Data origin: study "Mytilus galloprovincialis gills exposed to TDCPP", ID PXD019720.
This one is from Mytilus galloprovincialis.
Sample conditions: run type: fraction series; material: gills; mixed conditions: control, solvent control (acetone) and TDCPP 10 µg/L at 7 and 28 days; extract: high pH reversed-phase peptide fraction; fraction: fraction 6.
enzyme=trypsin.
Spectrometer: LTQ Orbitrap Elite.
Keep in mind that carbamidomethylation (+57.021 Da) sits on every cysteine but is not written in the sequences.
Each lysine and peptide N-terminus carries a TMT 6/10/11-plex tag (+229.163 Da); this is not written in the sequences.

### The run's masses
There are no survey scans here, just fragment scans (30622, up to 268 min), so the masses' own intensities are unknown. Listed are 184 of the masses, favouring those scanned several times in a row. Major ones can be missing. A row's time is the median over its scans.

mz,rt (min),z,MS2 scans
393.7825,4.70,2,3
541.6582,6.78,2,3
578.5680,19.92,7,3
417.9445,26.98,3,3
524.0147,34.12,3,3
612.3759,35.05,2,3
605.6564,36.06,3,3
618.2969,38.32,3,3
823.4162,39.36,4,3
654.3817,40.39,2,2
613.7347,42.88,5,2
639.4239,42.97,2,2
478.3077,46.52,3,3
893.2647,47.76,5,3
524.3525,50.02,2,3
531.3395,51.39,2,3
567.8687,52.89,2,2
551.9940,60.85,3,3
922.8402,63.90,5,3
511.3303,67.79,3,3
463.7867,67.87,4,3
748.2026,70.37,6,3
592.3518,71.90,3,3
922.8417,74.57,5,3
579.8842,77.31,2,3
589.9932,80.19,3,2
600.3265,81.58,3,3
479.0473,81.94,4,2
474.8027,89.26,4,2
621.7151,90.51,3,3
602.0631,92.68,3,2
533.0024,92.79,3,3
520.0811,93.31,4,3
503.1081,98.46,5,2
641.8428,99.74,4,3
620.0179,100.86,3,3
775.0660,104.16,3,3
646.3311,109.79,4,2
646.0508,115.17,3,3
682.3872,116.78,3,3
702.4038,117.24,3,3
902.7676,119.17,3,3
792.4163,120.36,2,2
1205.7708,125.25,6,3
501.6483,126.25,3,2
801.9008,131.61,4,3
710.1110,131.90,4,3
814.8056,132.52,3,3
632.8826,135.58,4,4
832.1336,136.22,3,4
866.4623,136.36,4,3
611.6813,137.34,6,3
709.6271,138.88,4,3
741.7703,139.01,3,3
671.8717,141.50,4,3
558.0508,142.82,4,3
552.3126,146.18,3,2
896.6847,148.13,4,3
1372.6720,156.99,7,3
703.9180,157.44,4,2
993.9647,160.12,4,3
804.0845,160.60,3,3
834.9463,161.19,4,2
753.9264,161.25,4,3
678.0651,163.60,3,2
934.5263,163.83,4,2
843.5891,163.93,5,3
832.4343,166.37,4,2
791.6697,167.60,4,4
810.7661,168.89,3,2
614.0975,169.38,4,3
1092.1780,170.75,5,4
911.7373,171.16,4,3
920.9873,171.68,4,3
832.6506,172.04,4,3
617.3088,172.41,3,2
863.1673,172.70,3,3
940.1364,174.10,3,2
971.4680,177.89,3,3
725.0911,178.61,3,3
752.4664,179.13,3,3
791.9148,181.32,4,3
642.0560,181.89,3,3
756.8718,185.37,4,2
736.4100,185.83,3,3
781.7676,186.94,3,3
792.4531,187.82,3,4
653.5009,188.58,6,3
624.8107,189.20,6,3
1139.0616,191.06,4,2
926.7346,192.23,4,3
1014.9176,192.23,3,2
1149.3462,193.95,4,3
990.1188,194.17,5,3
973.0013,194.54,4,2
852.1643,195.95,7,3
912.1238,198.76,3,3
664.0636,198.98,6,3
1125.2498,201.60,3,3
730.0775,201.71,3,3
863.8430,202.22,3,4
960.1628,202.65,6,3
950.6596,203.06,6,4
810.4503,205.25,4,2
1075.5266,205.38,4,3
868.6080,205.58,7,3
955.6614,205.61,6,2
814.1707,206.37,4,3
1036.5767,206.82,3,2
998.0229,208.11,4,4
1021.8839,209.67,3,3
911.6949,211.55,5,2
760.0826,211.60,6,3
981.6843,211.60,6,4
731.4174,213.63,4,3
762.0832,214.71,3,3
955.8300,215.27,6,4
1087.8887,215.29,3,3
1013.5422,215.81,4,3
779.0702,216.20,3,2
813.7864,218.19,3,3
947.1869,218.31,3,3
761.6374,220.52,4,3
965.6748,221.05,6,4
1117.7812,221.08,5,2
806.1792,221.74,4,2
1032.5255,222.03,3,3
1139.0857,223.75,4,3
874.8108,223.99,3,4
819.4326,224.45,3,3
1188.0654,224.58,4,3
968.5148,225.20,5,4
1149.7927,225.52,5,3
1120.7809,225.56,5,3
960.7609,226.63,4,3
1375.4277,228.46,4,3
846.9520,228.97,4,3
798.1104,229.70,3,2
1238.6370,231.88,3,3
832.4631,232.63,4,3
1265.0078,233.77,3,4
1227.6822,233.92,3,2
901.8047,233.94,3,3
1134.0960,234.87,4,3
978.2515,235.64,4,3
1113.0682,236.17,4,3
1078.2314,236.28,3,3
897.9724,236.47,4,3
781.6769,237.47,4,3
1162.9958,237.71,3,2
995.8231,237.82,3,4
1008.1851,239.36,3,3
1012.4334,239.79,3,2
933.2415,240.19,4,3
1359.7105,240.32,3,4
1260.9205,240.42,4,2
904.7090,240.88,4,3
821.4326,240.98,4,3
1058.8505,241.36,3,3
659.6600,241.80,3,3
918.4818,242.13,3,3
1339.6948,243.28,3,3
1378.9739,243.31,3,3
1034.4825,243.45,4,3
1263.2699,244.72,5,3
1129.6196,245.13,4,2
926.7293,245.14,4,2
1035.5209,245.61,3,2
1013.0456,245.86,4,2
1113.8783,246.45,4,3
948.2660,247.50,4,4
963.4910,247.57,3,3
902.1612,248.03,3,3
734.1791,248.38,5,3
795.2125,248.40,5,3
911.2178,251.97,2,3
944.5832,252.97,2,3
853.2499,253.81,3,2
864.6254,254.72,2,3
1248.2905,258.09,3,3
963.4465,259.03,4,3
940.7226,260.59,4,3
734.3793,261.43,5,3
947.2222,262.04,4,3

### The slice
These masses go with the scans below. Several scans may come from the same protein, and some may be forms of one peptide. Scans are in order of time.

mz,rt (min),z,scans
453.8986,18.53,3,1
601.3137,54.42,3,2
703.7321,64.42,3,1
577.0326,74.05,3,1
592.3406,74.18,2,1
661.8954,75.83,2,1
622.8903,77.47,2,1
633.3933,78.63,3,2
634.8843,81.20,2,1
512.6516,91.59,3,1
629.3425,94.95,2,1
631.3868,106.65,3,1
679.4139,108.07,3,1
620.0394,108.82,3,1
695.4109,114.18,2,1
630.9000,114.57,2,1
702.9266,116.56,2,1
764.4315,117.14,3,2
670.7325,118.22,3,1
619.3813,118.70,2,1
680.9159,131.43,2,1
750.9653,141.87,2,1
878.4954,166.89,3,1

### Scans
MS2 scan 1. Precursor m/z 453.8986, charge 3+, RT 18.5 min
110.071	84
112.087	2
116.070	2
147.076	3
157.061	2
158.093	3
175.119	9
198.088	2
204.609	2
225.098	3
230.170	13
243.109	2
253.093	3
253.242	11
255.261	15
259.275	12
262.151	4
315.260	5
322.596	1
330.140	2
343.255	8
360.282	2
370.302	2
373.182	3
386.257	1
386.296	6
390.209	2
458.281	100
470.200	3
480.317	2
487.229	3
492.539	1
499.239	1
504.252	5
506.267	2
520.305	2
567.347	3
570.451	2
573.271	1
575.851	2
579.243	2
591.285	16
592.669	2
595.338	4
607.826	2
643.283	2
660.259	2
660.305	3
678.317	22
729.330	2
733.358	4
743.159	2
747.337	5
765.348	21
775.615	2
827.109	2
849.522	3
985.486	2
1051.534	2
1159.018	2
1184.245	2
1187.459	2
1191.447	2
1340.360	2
Best match: LDHSSSNQSR (99%)
Source protein: Uncharacterized protein (MGAL_10B026829, A0A8B6HMS4)
Annotated peaks: immonium H 110.071, immonium R-17 112.087, y1-17 158.093, y1 175.119, internal-HS 225.098, intact tag 230.170, internal-NQ 243.109, internal-DH 253.093, y2 262.151, a1 315.260, internal-SNQ 330.140, b1 343.255, y3-17 373.182, y3 390.209, b2 458.281, y4-17 487.229, y4 504.252, a3 567.347, y5-18 573.271, y5 591.285, b3 595.338, y6-18 660.305, y6 678.317, y7-18 747.337, y7 765.348

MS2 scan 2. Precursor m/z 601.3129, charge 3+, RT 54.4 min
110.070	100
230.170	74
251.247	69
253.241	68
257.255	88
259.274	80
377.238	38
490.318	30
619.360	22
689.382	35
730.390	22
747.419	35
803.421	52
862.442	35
Best match: FPQSNHDQENK (99%)
Source protein: PRKC apoptosis WT1 regulator protein (MGAL_10B007873, A0A8B6CFW0)
Annotated peaks: immonium H 110.070, intact tag 230.170, b1 377.238, y2 490.318, y3 619.360, b4 689.382, y4-17 730.390, y4 747.419, b5 803.421, y5 862.442

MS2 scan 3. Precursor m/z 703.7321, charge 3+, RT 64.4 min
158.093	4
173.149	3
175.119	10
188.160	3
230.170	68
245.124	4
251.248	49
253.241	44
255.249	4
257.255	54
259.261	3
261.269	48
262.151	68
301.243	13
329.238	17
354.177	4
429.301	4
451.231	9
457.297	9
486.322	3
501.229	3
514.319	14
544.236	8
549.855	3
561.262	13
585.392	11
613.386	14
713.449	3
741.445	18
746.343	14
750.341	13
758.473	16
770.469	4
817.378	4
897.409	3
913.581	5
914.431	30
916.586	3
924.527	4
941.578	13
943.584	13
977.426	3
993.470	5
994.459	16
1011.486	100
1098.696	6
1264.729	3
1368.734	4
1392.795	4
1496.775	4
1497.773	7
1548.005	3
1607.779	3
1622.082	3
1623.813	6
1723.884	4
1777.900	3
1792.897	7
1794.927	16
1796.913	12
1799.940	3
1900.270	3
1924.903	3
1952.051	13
Best match: VQGVQKPPAGQPSDSR (99%)
Source protein: Uncharacterized protein (MGAL_10B060904, A0A8B6ECQ5)
Annotated peaks: y1-17 158.093, y1 175.119, intact tag 230.170, y2-17 245.124, y2 262.151, a1 301.243, b1 329.238, internal-PAGQ 354.177, a2 429.301, internal-PPAGQ 451.231, b2 457.297, a3 486.322, b3 514.319, y5-17 544.236, b6^2+ 549.855, y5 561.262, a4 585.392, b4 613.386, a5 713.449, b5 741.445, y7 746.343, y8 817.378, y9-17 897.409, y9 914.431, b14^2+ 924.527, y10-18 993.470, y10-17 994.459, y10 1011.486, b6 1098.696, y11 1368.734

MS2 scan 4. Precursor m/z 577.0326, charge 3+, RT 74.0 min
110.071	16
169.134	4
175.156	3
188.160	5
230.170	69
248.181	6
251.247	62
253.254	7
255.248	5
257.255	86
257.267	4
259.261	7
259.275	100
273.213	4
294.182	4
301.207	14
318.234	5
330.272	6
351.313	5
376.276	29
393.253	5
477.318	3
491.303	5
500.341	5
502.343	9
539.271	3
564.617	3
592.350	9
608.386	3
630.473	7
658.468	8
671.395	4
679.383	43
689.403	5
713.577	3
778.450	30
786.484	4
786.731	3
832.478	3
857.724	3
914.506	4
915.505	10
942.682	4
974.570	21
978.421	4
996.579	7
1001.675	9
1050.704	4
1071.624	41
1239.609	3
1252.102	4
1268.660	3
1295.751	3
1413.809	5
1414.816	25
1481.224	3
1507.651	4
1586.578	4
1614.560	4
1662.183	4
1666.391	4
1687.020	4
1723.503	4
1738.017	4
Best match: AKPPVVSTDK (99%)
Source protein: Uncharacterized protein (MGAL_10B091645, A0A8B6GPV5)
Annotated peaks: intact tag 230.170, a1 273.213, internal-PPV 294.182, b1 301.207, y1 376.276, y2 491.303, y3 592.350, a2 630.473, b2 658.468, y4 679.383, y5 778.450, y7 974.570, b6 1050.704, y8 1071.624

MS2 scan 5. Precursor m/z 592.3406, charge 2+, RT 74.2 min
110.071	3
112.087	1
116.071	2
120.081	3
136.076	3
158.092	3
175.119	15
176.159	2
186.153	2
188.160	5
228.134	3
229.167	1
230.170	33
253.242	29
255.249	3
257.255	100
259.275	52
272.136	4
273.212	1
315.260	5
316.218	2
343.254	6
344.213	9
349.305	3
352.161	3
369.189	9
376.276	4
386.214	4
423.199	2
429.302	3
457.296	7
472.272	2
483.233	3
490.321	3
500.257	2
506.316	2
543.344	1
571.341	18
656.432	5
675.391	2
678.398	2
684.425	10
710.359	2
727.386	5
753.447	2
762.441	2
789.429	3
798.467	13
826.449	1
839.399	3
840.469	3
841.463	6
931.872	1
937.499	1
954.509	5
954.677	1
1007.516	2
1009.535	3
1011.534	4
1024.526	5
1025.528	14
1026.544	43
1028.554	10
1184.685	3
Best match: NLNLNPNR (99%)
Source protein: Uncharacterized protein (MGAL_10B060904, A0A8B6ECQ5)
Annotated peaks: immonium R-17 112.087, y1-17 158.092, y1 175.119, intact tag 230.170, y2-17 272.136, a1 316.218, b1 344.213, y3-17 369.189, y3 386.214, a2 429.302, b2 457.296, y4-17 483.233, y4 500.257, a3 543.344, b3 571.341, a4 656.432, b4 684.425, y6-17 710.359, y6 727.386, b5 798.467, y7 840.469

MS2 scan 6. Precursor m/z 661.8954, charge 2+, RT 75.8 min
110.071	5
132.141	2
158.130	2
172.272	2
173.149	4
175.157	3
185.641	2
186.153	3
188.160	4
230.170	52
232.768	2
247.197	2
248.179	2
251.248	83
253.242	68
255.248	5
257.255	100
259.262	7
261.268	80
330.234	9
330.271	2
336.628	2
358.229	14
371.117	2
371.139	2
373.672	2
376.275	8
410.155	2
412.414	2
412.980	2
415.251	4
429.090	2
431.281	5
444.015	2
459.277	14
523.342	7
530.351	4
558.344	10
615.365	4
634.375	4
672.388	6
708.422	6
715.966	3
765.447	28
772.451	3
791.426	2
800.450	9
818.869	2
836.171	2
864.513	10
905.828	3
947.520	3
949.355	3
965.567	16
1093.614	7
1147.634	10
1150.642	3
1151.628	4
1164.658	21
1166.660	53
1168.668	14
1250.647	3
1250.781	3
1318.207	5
Best match: QTVGGQFK (99%)
Source protein: Uncharacterized protein (MGAL_10B086313, A0A8B6H7L9)
Annotated peaks: intact tag 230.170, a1 330.234, b1 358.229, y1 376.275, a2 431.281, b2 459.277, y2 523.342, a3 530.351, b3 558.344, b4 615.365, y3-17 634.375, b5 672.388, y4 708.422, y5 765.447, a6 772.451, b6 800.450, y6 864.513, b7 947.520, y7 965.567

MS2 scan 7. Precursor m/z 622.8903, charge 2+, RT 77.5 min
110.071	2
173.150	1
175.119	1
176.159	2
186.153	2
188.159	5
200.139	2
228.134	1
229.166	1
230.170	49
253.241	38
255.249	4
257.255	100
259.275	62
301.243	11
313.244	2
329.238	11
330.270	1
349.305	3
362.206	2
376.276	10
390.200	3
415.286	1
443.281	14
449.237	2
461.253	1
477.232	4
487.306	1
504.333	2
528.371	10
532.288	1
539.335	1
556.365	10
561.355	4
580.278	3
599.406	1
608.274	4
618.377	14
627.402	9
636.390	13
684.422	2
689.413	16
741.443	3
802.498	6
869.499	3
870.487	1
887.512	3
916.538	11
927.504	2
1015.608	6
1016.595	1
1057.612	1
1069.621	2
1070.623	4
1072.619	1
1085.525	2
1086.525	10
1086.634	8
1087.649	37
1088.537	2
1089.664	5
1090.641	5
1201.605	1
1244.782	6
Best match: none found

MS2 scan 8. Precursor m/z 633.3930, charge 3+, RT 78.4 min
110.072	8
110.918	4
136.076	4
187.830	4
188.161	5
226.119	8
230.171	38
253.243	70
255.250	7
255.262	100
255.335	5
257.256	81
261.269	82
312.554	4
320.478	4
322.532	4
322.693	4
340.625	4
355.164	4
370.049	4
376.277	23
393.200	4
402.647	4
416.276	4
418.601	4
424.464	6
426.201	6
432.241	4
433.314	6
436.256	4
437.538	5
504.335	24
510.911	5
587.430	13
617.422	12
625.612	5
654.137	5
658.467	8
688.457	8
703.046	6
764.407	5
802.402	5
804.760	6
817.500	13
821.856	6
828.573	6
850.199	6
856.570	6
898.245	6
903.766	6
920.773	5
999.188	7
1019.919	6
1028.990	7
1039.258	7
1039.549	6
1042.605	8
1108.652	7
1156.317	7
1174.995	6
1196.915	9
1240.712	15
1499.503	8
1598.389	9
Best match: KAPTPQEAIQK (99%)
Source protein: Charged multivesicular body protein 4 (MGAL_10B035934, A0A8B6C563)
Annotated peaks: intact tag 230.171, y1 376.277, y2 504.335, b1 587.430, y3 617.422, b2 658.467, y4 688.457, y5 817.500, a4 828.573, b4 856.570, y7 1042.605, y9 1240.712

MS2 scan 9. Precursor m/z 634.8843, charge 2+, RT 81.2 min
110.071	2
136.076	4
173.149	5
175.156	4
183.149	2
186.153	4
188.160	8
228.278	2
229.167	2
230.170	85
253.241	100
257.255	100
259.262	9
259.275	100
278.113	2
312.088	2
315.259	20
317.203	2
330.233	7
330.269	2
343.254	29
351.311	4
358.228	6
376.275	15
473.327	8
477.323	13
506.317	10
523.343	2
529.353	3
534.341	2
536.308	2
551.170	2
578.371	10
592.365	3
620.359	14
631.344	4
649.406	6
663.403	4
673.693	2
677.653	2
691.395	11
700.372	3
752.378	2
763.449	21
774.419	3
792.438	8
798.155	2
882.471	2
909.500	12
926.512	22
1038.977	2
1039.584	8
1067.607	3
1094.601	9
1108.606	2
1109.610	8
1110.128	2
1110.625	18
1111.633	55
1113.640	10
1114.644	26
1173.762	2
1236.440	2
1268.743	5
Best match: LYNATTK (99%)
Source protein: Cilia- and flagella-associated protein 251 (MGAL_10B054401, A0A8B6G5Z8)
Annotated peaks: immonium Y 136.076, intact tag 230.170, a1 315.259, b1 343.254, y1 376.275, y2 477.323, b2 506.317, y3 578.371, a3 592.365, b3 620.359, y4 649.406, a4 663.403, b4 691.395, y5 763.449, b5 792.438, y6 926.512

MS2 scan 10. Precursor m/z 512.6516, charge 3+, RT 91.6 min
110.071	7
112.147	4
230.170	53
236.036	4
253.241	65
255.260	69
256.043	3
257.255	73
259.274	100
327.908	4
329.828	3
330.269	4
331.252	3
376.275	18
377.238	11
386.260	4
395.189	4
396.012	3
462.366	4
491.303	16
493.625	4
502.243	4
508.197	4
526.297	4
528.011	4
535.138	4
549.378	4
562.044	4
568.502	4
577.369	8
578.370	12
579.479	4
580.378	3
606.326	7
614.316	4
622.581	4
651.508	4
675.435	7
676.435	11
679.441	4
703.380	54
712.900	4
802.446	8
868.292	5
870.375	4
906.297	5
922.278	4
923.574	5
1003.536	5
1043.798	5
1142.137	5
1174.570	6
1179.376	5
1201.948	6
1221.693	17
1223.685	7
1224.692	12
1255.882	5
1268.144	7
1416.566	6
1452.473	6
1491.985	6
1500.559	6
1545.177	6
Best match: FKVPDDK (99%)
Source protein: ADP-ribose pyrophosphatase (MGAL_10B033370, A0A8B6BNP6)
Annotated peaks: intact tag 230.170, y1 376.275, b1 377.238, y2 491.303, y3 606.326, y4 703.380, y5 802.446

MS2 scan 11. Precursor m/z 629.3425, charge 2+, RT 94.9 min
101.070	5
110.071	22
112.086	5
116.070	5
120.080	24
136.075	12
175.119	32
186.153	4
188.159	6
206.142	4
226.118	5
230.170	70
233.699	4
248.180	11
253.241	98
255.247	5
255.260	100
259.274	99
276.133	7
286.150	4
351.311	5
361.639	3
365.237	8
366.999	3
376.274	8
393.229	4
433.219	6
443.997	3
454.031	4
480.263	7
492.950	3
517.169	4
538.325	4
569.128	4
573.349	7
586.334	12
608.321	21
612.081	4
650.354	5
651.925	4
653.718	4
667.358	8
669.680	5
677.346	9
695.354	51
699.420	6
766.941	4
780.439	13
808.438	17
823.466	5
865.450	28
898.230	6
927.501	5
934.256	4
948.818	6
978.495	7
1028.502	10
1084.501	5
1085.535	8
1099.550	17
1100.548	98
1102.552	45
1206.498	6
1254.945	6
Best match: YSQSIFQR (99%)
Source protein: Cilia- and flagella-associated protein 251 (MGAL_10B054401, A0A8B6G5Z8)
Annotated peaks: immonium Q 101.070, immonium R-17 112.086, immonium F 120.080, immonium Y 136.075, y1 175.119, intact tag 230.170, y2-17 286.150, a1 365.237, b1 393.229, y3-17 433.219, b2 480.263, b3 608.321, y5 650.354, a4 667.358, b4-18 677.346, b4 695.354, a5 780.439, b5 808.438, y7 865.450

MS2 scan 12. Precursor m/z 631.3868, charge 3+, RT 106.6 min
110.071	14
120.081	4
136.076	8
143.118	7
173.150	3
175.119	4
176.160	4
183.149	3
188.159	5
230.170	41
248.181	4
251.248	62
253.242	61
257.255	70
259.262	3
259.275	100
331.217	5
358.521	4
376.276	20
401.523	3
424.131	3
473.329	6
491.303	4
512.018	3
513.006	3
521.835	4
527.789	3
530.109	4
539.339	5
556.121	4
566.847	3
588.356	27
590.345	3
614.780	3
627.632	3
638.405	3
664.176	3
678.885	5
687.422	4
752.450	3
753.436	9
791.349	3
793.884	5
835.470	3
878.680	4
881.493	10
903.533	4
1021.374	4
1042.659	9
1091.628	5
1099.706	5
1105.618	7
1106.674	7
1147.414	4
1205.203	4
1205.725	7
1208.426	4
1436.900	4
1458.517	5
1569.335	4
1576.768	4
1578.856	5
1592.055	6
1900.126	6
Best match: KVLNEYVPDK (90%)
Source protein: Prostaglandin-H2 D-isomerase / glutathione transferase (MGAL_10B019345, A0A8B6GEG5)
Annotated peaks: immonium Y 136.076, intact tag 230.170, y1 376.276, y2 491.303, b5^2+ 521.835, y3 588.356, y4 687.422, b5 1042.659, b6 1205.725

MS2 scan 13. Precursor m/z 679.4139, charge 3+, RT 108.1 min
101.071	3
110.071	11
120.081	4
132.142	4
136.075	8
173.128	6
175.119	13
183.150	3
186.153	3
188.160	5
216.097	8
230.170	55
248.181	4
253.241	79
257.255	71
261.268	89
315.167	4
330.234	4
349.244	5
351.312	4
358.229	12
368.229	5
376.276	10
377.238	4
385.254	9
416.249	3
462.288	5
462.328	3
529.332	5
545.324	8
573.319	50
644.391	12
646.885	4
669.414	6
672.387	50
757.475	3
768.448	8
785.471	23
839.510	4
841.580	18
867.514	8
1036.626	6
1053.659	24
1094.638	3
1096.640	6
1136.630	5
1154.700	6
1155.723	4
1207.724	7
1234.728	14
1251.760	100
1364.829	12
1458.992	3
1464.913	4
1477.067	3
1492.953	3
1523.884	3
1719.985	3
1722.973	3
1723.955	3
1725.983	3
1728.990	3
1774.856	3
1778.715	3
Best match: QSQVIPTPDKVPLR (99%)
Source protein: Uncharacterized protein (MGAL_10B086313, A0A8B6H7L9)
Annotated peaks: immonium Q 101.071, y1 175.119, internal-SQ 216.097, intact tag 230.170, internal-SQV 315.167, a1 330.234, b1 358.229, y3-17 368.229, y3 385.254, a3 545.324, b3 573.319, a4 644.391, internal-PDKV 669.414, b4 672.387, a5 757.475, b5-17 768.448, b5 785.471, y5 841.580, internal-PTPDKV 867.514, y7-17 1036.626, y7 1053.659, y8 1154.700, y9-17 1234.728, y9 1251.760

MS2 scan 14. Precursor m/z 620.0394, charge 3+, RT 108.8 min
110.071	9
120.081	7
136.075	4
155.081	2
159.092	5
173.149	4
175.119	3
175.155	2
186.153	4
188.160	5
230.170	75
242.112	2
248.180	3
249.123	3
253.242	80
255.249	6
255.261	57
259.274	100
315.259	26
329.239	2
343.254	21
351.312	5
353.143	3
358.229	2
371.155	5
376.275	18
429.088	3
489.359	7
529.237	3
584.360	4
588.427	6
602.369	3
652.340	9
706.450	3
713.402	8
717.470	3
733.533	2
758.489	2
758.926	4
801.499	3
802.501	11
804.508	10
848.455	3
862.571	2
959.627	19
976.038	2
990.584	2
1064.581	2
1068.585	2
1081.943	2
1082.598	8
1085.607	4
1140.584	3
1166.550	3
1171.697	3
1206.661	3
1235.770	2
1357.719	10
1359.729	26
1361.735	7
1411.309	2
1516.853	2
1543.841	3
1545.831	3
Best match: IPGSEWPEKK (99%)
Source protein: Prostaglandin-H2 D-isomerase / glutathione transferase (MGAL_10B019345, A0A8B6GEG5)
Annotated peaks: immonium W 159.092, intact tag 230.170, a1 315.259, b1 343.254, y1 376.275, b4 584.360, b5 713.402, y2 733.533, y3 862.571, y4 959.627

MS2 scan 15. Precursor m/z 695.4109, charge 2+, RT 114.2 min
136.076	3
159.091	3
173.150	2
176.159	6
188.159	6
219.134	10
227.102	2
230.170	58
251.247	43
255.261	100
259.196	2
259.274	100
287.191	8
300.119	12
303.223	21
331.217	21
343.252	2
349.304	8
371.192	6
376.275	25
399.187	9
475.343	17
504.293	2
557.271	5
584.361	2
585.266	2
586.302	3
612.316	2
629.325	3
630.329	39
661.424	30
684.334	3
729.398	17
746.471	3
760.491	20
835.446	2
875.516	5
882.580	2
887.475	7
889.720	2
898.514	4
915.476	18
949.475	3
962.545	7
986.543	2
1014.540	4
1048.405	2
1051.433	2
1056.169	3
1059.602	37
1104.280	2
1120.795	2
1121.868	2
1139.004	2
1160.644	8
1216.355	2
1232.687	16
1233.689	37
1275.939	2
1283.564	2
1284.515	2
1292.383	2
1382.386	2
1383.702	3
Best match: TPSDVWVK (99%)
Source protein: Ig-like domain-containing protein (MGAL_10B037132, A0A8B6DZ33)
Annotated peaks: immonium W 159.091, intact tag 230.170, internal-PSD 300.119, a1 303.223, b1 331.217, y1 376.275, internal-PSDV 399.187, y2 475.343, internal-PSDVW 585.266, b4-18 612.316, b4 630.329, y3 661.424, internal-PSDVWV 684.334, b5 729.398, y4 760.491, y5 875.516, a6 887.475, b6 915.476, y6 962.545, a7 986.543, b7 1014.540, y7 1059.602

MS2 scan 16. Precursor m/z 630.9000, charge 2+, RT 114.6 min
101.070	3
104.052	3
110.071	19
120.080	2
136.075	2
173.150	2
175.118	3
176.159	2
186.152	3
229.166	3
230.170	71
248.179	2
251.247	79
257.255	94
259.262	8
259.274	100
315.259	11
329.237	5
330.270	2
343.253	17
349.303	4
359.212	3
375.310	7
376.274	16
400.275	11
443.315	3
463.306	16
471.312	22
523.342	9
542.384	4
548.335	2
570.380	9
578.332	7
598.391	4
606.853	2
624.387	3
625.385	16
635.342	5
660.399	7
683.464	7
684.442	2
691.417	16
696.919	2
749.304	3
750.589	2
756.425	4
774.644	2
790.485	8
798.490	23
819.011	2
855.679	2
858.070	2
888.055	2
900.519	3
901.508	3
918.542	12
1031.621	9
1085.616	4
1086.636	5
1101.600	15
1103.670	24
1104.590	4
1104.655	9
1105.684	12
Best match: LQVLDSK (99%)
Source protein: Uncharacterized protein (MGAL_10B091645, A0A8B6GPV5)
Annotated peaks: immonium Q 101.070, intact tag 230.170, a1 315.259, b1 343.253, y1 376.274, a2 443.315, y2 463.306, b2 471.312, a3 542.384, b3 570.380, y3 578.332, b4 683.464, y4 691.417, y5 790.485, b5 798.490, y6 918.542

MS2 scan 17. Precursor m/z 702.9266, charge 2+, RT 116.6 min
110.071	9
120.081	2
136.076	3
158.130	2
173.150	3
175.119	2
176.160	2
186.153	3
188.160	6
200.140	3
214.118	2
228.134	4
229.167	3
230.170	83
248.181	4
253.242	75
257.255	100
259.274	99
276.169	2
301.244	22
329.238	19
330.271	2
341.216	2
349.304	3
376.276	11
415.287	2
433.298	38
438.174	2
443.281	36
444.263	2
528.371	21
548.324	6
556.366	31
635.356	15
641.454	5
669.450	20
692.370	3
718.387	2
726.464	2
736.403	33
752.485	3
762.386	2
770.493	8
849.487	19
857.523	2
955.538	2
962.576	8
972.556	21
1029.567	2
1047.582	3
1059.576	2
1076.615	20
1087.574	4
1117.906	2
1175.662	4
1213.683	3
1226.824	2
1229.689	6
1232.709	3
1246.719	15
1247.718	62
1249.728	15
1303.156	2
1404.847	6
Best match: VNLLTSDGK (95%)
Source protein: Tripartite motif-containing protein 2/3 (MGAL_10B018660, A0A8B6G0I0)
Annotated peaks: intact tag 230.170, a1 301.244, b1 329.238, internal-NLL 341.216, y1 376.276, a2 415.287, y2 433.298, b2 443.281, a3 528.371, y3 548.324, b3 556.366, y4 635.356, a4 641.454, b4 669.450, y5-18 718.387, y5 736.403, b5-18 752.485, b5 770.493, y6 849.487, b6 857.523, b7-17 955.538, y7 962.576, b7 972.556, y8 1076.615, prec 1404.847

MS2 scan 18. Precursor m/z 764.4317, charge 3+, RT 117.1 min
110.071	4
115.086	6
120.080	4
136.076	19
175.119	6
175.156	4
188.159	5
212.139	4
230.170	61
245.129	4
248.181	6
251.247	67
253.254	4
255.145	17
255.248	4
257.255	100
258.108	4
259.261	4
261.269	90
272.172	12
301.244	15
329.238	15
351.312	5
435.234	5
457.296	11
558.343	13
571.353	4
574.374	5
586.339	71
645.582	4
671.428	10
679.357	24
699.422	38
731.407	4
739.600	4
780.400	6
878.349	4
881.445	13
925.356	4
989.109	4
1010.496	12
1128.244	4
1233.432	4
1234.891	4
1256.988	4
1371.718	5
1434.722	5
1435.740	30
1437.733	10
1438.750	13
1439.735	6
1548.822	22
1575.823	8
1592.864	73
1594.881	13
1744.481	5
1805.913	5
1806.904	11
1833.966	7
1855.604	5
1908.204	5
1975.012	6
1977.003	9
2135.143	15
Best match: VQEIPQKETTPFYPR (99%)
Source protein: GDP-mannose 4,6 dehydratase (MGAL_10B025326, A0A8B6F978)
Annotated peaks: immonium F 120.080, immonium Y 136.076, y1 175.119, intact tag 230.170, y2-17 255.145, y2 272.172, a1 301.244, b1 329.238, y3 435.234, b2 457.296, a3 558.343, b3 586.339, a4 671.428, y5 679.357, b4 699.422, y6 780.400, y7 881.445, y8 1010.496, y11-17 1575.823, y11 1592.864

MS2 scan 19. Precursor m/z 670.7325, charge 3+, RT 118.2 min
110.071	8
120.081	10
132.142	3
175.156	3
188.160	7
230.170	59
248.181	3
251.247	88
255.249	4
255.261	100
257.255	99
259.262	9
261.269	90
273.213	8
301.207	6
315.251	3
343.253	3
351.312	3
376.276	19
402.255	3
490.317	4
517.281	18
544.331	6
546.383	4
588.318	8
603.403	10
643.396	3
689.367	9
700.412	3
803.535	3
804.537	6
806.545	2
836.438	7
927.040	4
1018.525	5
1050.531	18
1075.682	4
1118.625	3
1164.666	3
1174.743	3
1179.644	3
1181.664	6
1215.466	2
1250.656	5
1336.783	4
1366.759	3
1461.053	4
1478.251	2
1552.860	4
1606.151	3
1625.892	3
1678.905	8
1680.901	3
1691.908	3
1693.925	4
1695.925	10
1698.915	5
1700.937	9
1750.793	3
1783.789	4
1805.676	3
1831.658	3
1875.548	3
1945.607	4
Best match: ATDATFVDKLNK (99%)
Source protein: Uncharacterized protein (MGAL_10B086313, A0A8B6H7L9)
Annotated peaks: immonium F 120.081, intact tag 230.170, a1 273.213, b1 301.207, y1 376.276, b2 402.255, y2 490.317, b3 517.281, b4 588.318, y3 603.403, b5 689.367, b6 836.438, b8 1050.531, y5 1075.682

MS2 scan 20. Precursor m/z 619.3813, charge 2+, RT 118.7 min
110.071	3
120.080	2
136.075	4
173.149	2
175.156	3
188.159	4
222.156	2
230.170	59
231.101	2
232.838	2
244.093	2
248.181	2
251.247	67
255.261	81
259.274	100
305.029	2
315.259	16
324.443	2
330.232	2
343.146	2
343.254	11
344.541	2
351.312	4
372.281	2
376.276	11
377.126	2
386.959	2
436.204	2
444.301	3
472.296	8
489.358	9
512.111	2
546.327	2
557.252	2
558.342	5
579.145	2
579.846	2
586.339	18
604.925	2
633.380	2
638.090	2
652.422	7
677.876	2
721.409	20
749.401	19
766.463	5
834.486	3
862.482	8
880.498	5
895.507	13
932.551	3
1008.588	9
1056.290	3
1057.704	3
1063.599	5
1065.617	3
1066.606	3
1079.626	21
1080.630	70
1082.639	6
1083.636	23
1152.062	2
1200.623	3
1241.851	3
Best match: no peptide assigned

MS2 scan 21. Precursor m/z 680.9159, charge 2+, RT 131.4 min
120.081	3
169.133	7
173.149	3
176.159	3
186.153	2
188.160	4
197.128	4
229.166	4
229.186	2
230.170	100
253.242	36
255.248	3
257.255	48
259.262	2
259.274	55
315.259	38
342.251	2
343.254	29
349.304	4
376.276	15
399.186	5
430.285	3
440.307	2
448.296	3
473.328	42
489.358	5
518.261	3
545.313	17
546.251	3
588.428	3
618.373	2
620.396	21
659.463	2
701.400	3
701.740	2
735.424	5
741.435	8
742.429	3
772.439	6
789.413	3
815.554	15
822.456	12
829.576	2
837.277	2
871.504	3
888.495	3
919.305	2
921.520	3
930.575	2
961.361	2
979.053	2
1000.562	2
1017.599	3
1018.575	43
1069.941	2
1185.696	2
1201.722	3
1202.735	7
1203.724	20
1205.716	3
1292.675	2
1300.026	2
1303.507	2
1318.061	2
Best match: IPVSDFPK (99%)
Source protein: KH domain-containing, RNA-binding, signal transduction-associated protein 2 (MGAL_10B024109, A0A8B6BSC1)
Annotated peaks: immonium F 120.081, intact tag 230.170, a1 315.259, b1 343.254, y1 376.276, internal-PVSD 399.186, b2 440.307, y2 473.328, internal-PVSDF 546.251, y3 620.396, y4 735.424, b5 741.435, y5 822.456, b6 888.495, y6 921.520, y7-18 1000.562, y7 1018.575

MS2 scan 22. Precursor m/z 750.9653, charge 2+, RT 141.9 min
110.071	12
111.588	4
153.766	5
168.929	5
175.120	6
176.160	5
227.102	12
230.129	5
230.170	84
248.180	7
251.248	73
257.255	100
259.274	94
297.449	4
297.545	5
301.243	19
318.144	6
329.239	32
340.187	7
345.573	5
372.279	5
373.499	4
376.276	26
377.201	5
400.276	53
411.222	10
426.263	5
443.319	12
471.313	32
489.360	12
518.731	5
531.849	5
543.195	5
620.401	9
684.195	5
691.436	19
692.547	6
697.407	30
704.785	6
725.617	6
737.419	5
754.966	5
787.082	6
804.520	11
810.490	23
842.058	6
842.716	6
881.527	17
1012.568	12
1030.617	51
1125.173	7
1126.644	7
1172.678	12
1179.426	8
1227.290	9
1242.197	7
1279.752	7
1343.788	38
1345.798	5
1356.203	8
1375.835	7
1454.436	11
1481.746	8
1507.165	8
Best match: VAAPEIAMIK (99%)
Source protein: Acyl-CoA dehydrogenase family member 10 (MGAL_10B045120, A0A8B6H501)
Annotated peaks: intact tag 230.170, a1 301.243, b1 329.239, internal-PEI 340.187, a2 372.279, y1 376.276, b2 400.276, internal-APEI 411.222, a3 443.319, b3 471.313, y2 489.360, y3 620.401, y4 691.436, b5 697.407, y5 804.520, b6 810.490, b7 881.527, b8 1012.568, y7 1030.617

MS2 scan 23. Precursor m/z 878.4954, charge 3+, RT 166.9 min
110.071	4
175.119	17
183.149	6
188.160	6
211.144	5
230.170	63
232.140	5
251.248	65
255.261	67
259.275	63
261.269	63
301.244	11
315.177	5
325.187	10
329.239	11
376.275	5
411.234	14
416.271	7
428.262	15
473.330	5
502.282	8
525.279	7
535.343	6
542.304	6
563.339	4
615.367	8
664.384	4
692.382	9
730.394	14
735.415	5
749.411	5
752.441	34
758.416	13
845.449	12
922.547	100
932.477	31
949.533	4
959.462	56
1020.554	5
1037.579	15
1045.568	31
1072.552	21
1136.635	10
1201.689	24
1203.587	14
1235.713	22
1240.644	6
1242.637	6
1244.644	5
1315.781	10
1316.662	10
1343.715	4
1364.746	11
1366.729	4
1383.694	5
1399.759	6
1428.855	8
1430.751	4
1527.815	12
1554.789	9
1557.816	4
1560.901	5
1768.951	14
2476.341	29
Best match: VSFEGKYEVVDGLPLNPVGR (99%)
Source protein: ADP-ribose pyrophosphatase (MGAL_10B033370, A0A8B6BNP6)
Annotated peaks: y1 175.119, intact tag 230.170, y2 232.140, a1 301.244, internal-PLN 325.187, b1 329.239, y4-17 411.234, b2 416.271, y4 428.262, y5-17 525.279, a3 535.343, y5 542.304, b3 563.339, a4 664.384, b4 692.382, y7-17 735.415, y7 752.441, y9 922.547, y10-17 1020.554, y10 1037.579, y11 1136.635, y12 1235.713, y13 1364.746, y14 1527.815, b12 1768.951

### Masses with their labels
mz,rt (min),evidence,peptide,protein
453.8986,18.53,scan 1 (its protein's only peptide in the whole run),LDHSSSNQSR,Uncharacterized protein (A0A8B6HMS4) (rests on one peptide)
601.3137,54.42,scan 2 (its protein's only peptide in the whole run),FPQSNHDQENK,PRKC apoptosis WT1 regulator protein (A0A8B6CFW0) (rests on one peptide)
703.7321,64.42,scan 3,VQGVQKPPAGQPSDSR,Uncharacterized protein (A0A8B6ECQ5)
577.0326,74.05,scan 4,AKPPVVSTDK,Uncharacterized protein (A0A8B6GPV5)
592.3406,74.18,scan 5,NLNLNPNR,Uncharacterized protein (A0A8B6ECQ5)
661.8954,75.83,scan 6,QTVGGQFK,Uncharacterized protein (A0A8B6H7L9)
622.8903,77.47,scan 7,unassigned,-
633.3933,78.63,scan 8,KAPTPQEAIQK,Charged multivesicular body protein 4 (A0A8B6C563)
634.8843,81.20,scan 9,LYNATTK,Cilia- and flagella-associated protein 251 (A0A8B6G5Z8)
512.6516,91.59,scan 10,FKVPDDK,ADP-ribose pyrophosphatase (A0A8B6BNP6)
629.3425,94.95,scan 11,YSQSIFQR,Cilia- and flagella-associated protein 251 (A0A8B6G5Z8)
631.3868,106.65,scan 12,KVLNEYVPDK,Prostaglandin-H2 D-isomerase / glutathione transferase (A0A8B6GEG5)
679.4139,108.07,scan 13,QSQVIPTPDKVPLR,Uncharacterized protein (A0A8B6H7L9)
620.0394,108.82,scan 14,IPGSEWPEKK,Prostaglandin-H2 D-isomerase / glutathione transferase (A0A8B6GEG5)
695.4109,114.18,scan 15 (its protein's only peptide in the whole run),TPSDVWVK,Ig-like domain-containing protein (A0A8B6DZ33) (rests on one peptide)
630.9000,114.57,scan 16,LQVLDSK,Uncharacterized protein (A0A8B6GPV5)
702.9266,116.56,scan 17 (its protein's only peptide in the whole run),VNLLTSDGK,Tripartite motif-containing protein 2/3 (A0A8B6G0I0) (rests on one peptide)
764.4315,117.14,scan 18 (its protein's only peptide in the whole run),VQEIPQKETTPFYPR,"GDP-mannose 4,6 dehydratase (A0A8B6F978) (rests on one peptide)"
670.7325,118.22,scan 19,ATDATFVDKLNK,Uncharacterized protein (A0A8B6H7L9)
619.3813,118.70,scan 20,unassigned,-
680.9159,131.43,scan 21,IPVSDFPK,"KH domain-containing, RNA-binding, signal transduction-associated protein 2 (A0A8B6BSC1)"
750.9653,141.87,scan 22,VAAPEIAMIK,Acyl-CoA dehydrogenase family member 10 (A0A8B6H501)
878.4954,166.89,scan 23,VSFEGKYEVVDGLPLNPVGR,ADP-ribose pyrophosphatase (A0A8B6BNP6)

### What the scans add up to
- Scans 3 and 5: 2 peptides of Uncharacterized protein (MGAL_10B060904, A0A8B6ECQ5). These scans cover residues 224-231 and 439-454 of its 1080 residues.
- Scans 4 and 16: 2 peptides of Uncharacterized protein (MGAL_10B091645, A0A8B6GPV5). These scans cover residues 444-453 and 757-763 of its 1626 residues.
- Scans 6, 13 and 19: 3 peptides of Uncharacterized protein (MGAL_10B086313, A0A8B6H7L9). These scans cover residues 462-473, 572-579 and 1032-1045 of its 1097 residues.
- Scans 9 and 11: 2 peptides of Cilia- and flagella-associated protein 251 (MGAL_10B054401, A0A8B6G5Z8). These scans cover residues 405-412 and 780-786 of its 1086 residues.
- Scans 10 and 23: 2 peptides of ADP-ribose pyrophosphatase (MGAL_10B033370, A0A8B6BNP6). These scans cover residues 82-88 and 139-158 of its 342 residues.
- Scans 12 and 14: 2 peptides of Prostaglandin-H2 D-isomerase / glutathione transferase (MGAL_10B019345, A0A8B6GEG5). These scans cover residues 34-43 and 120-129 of its 205 residues.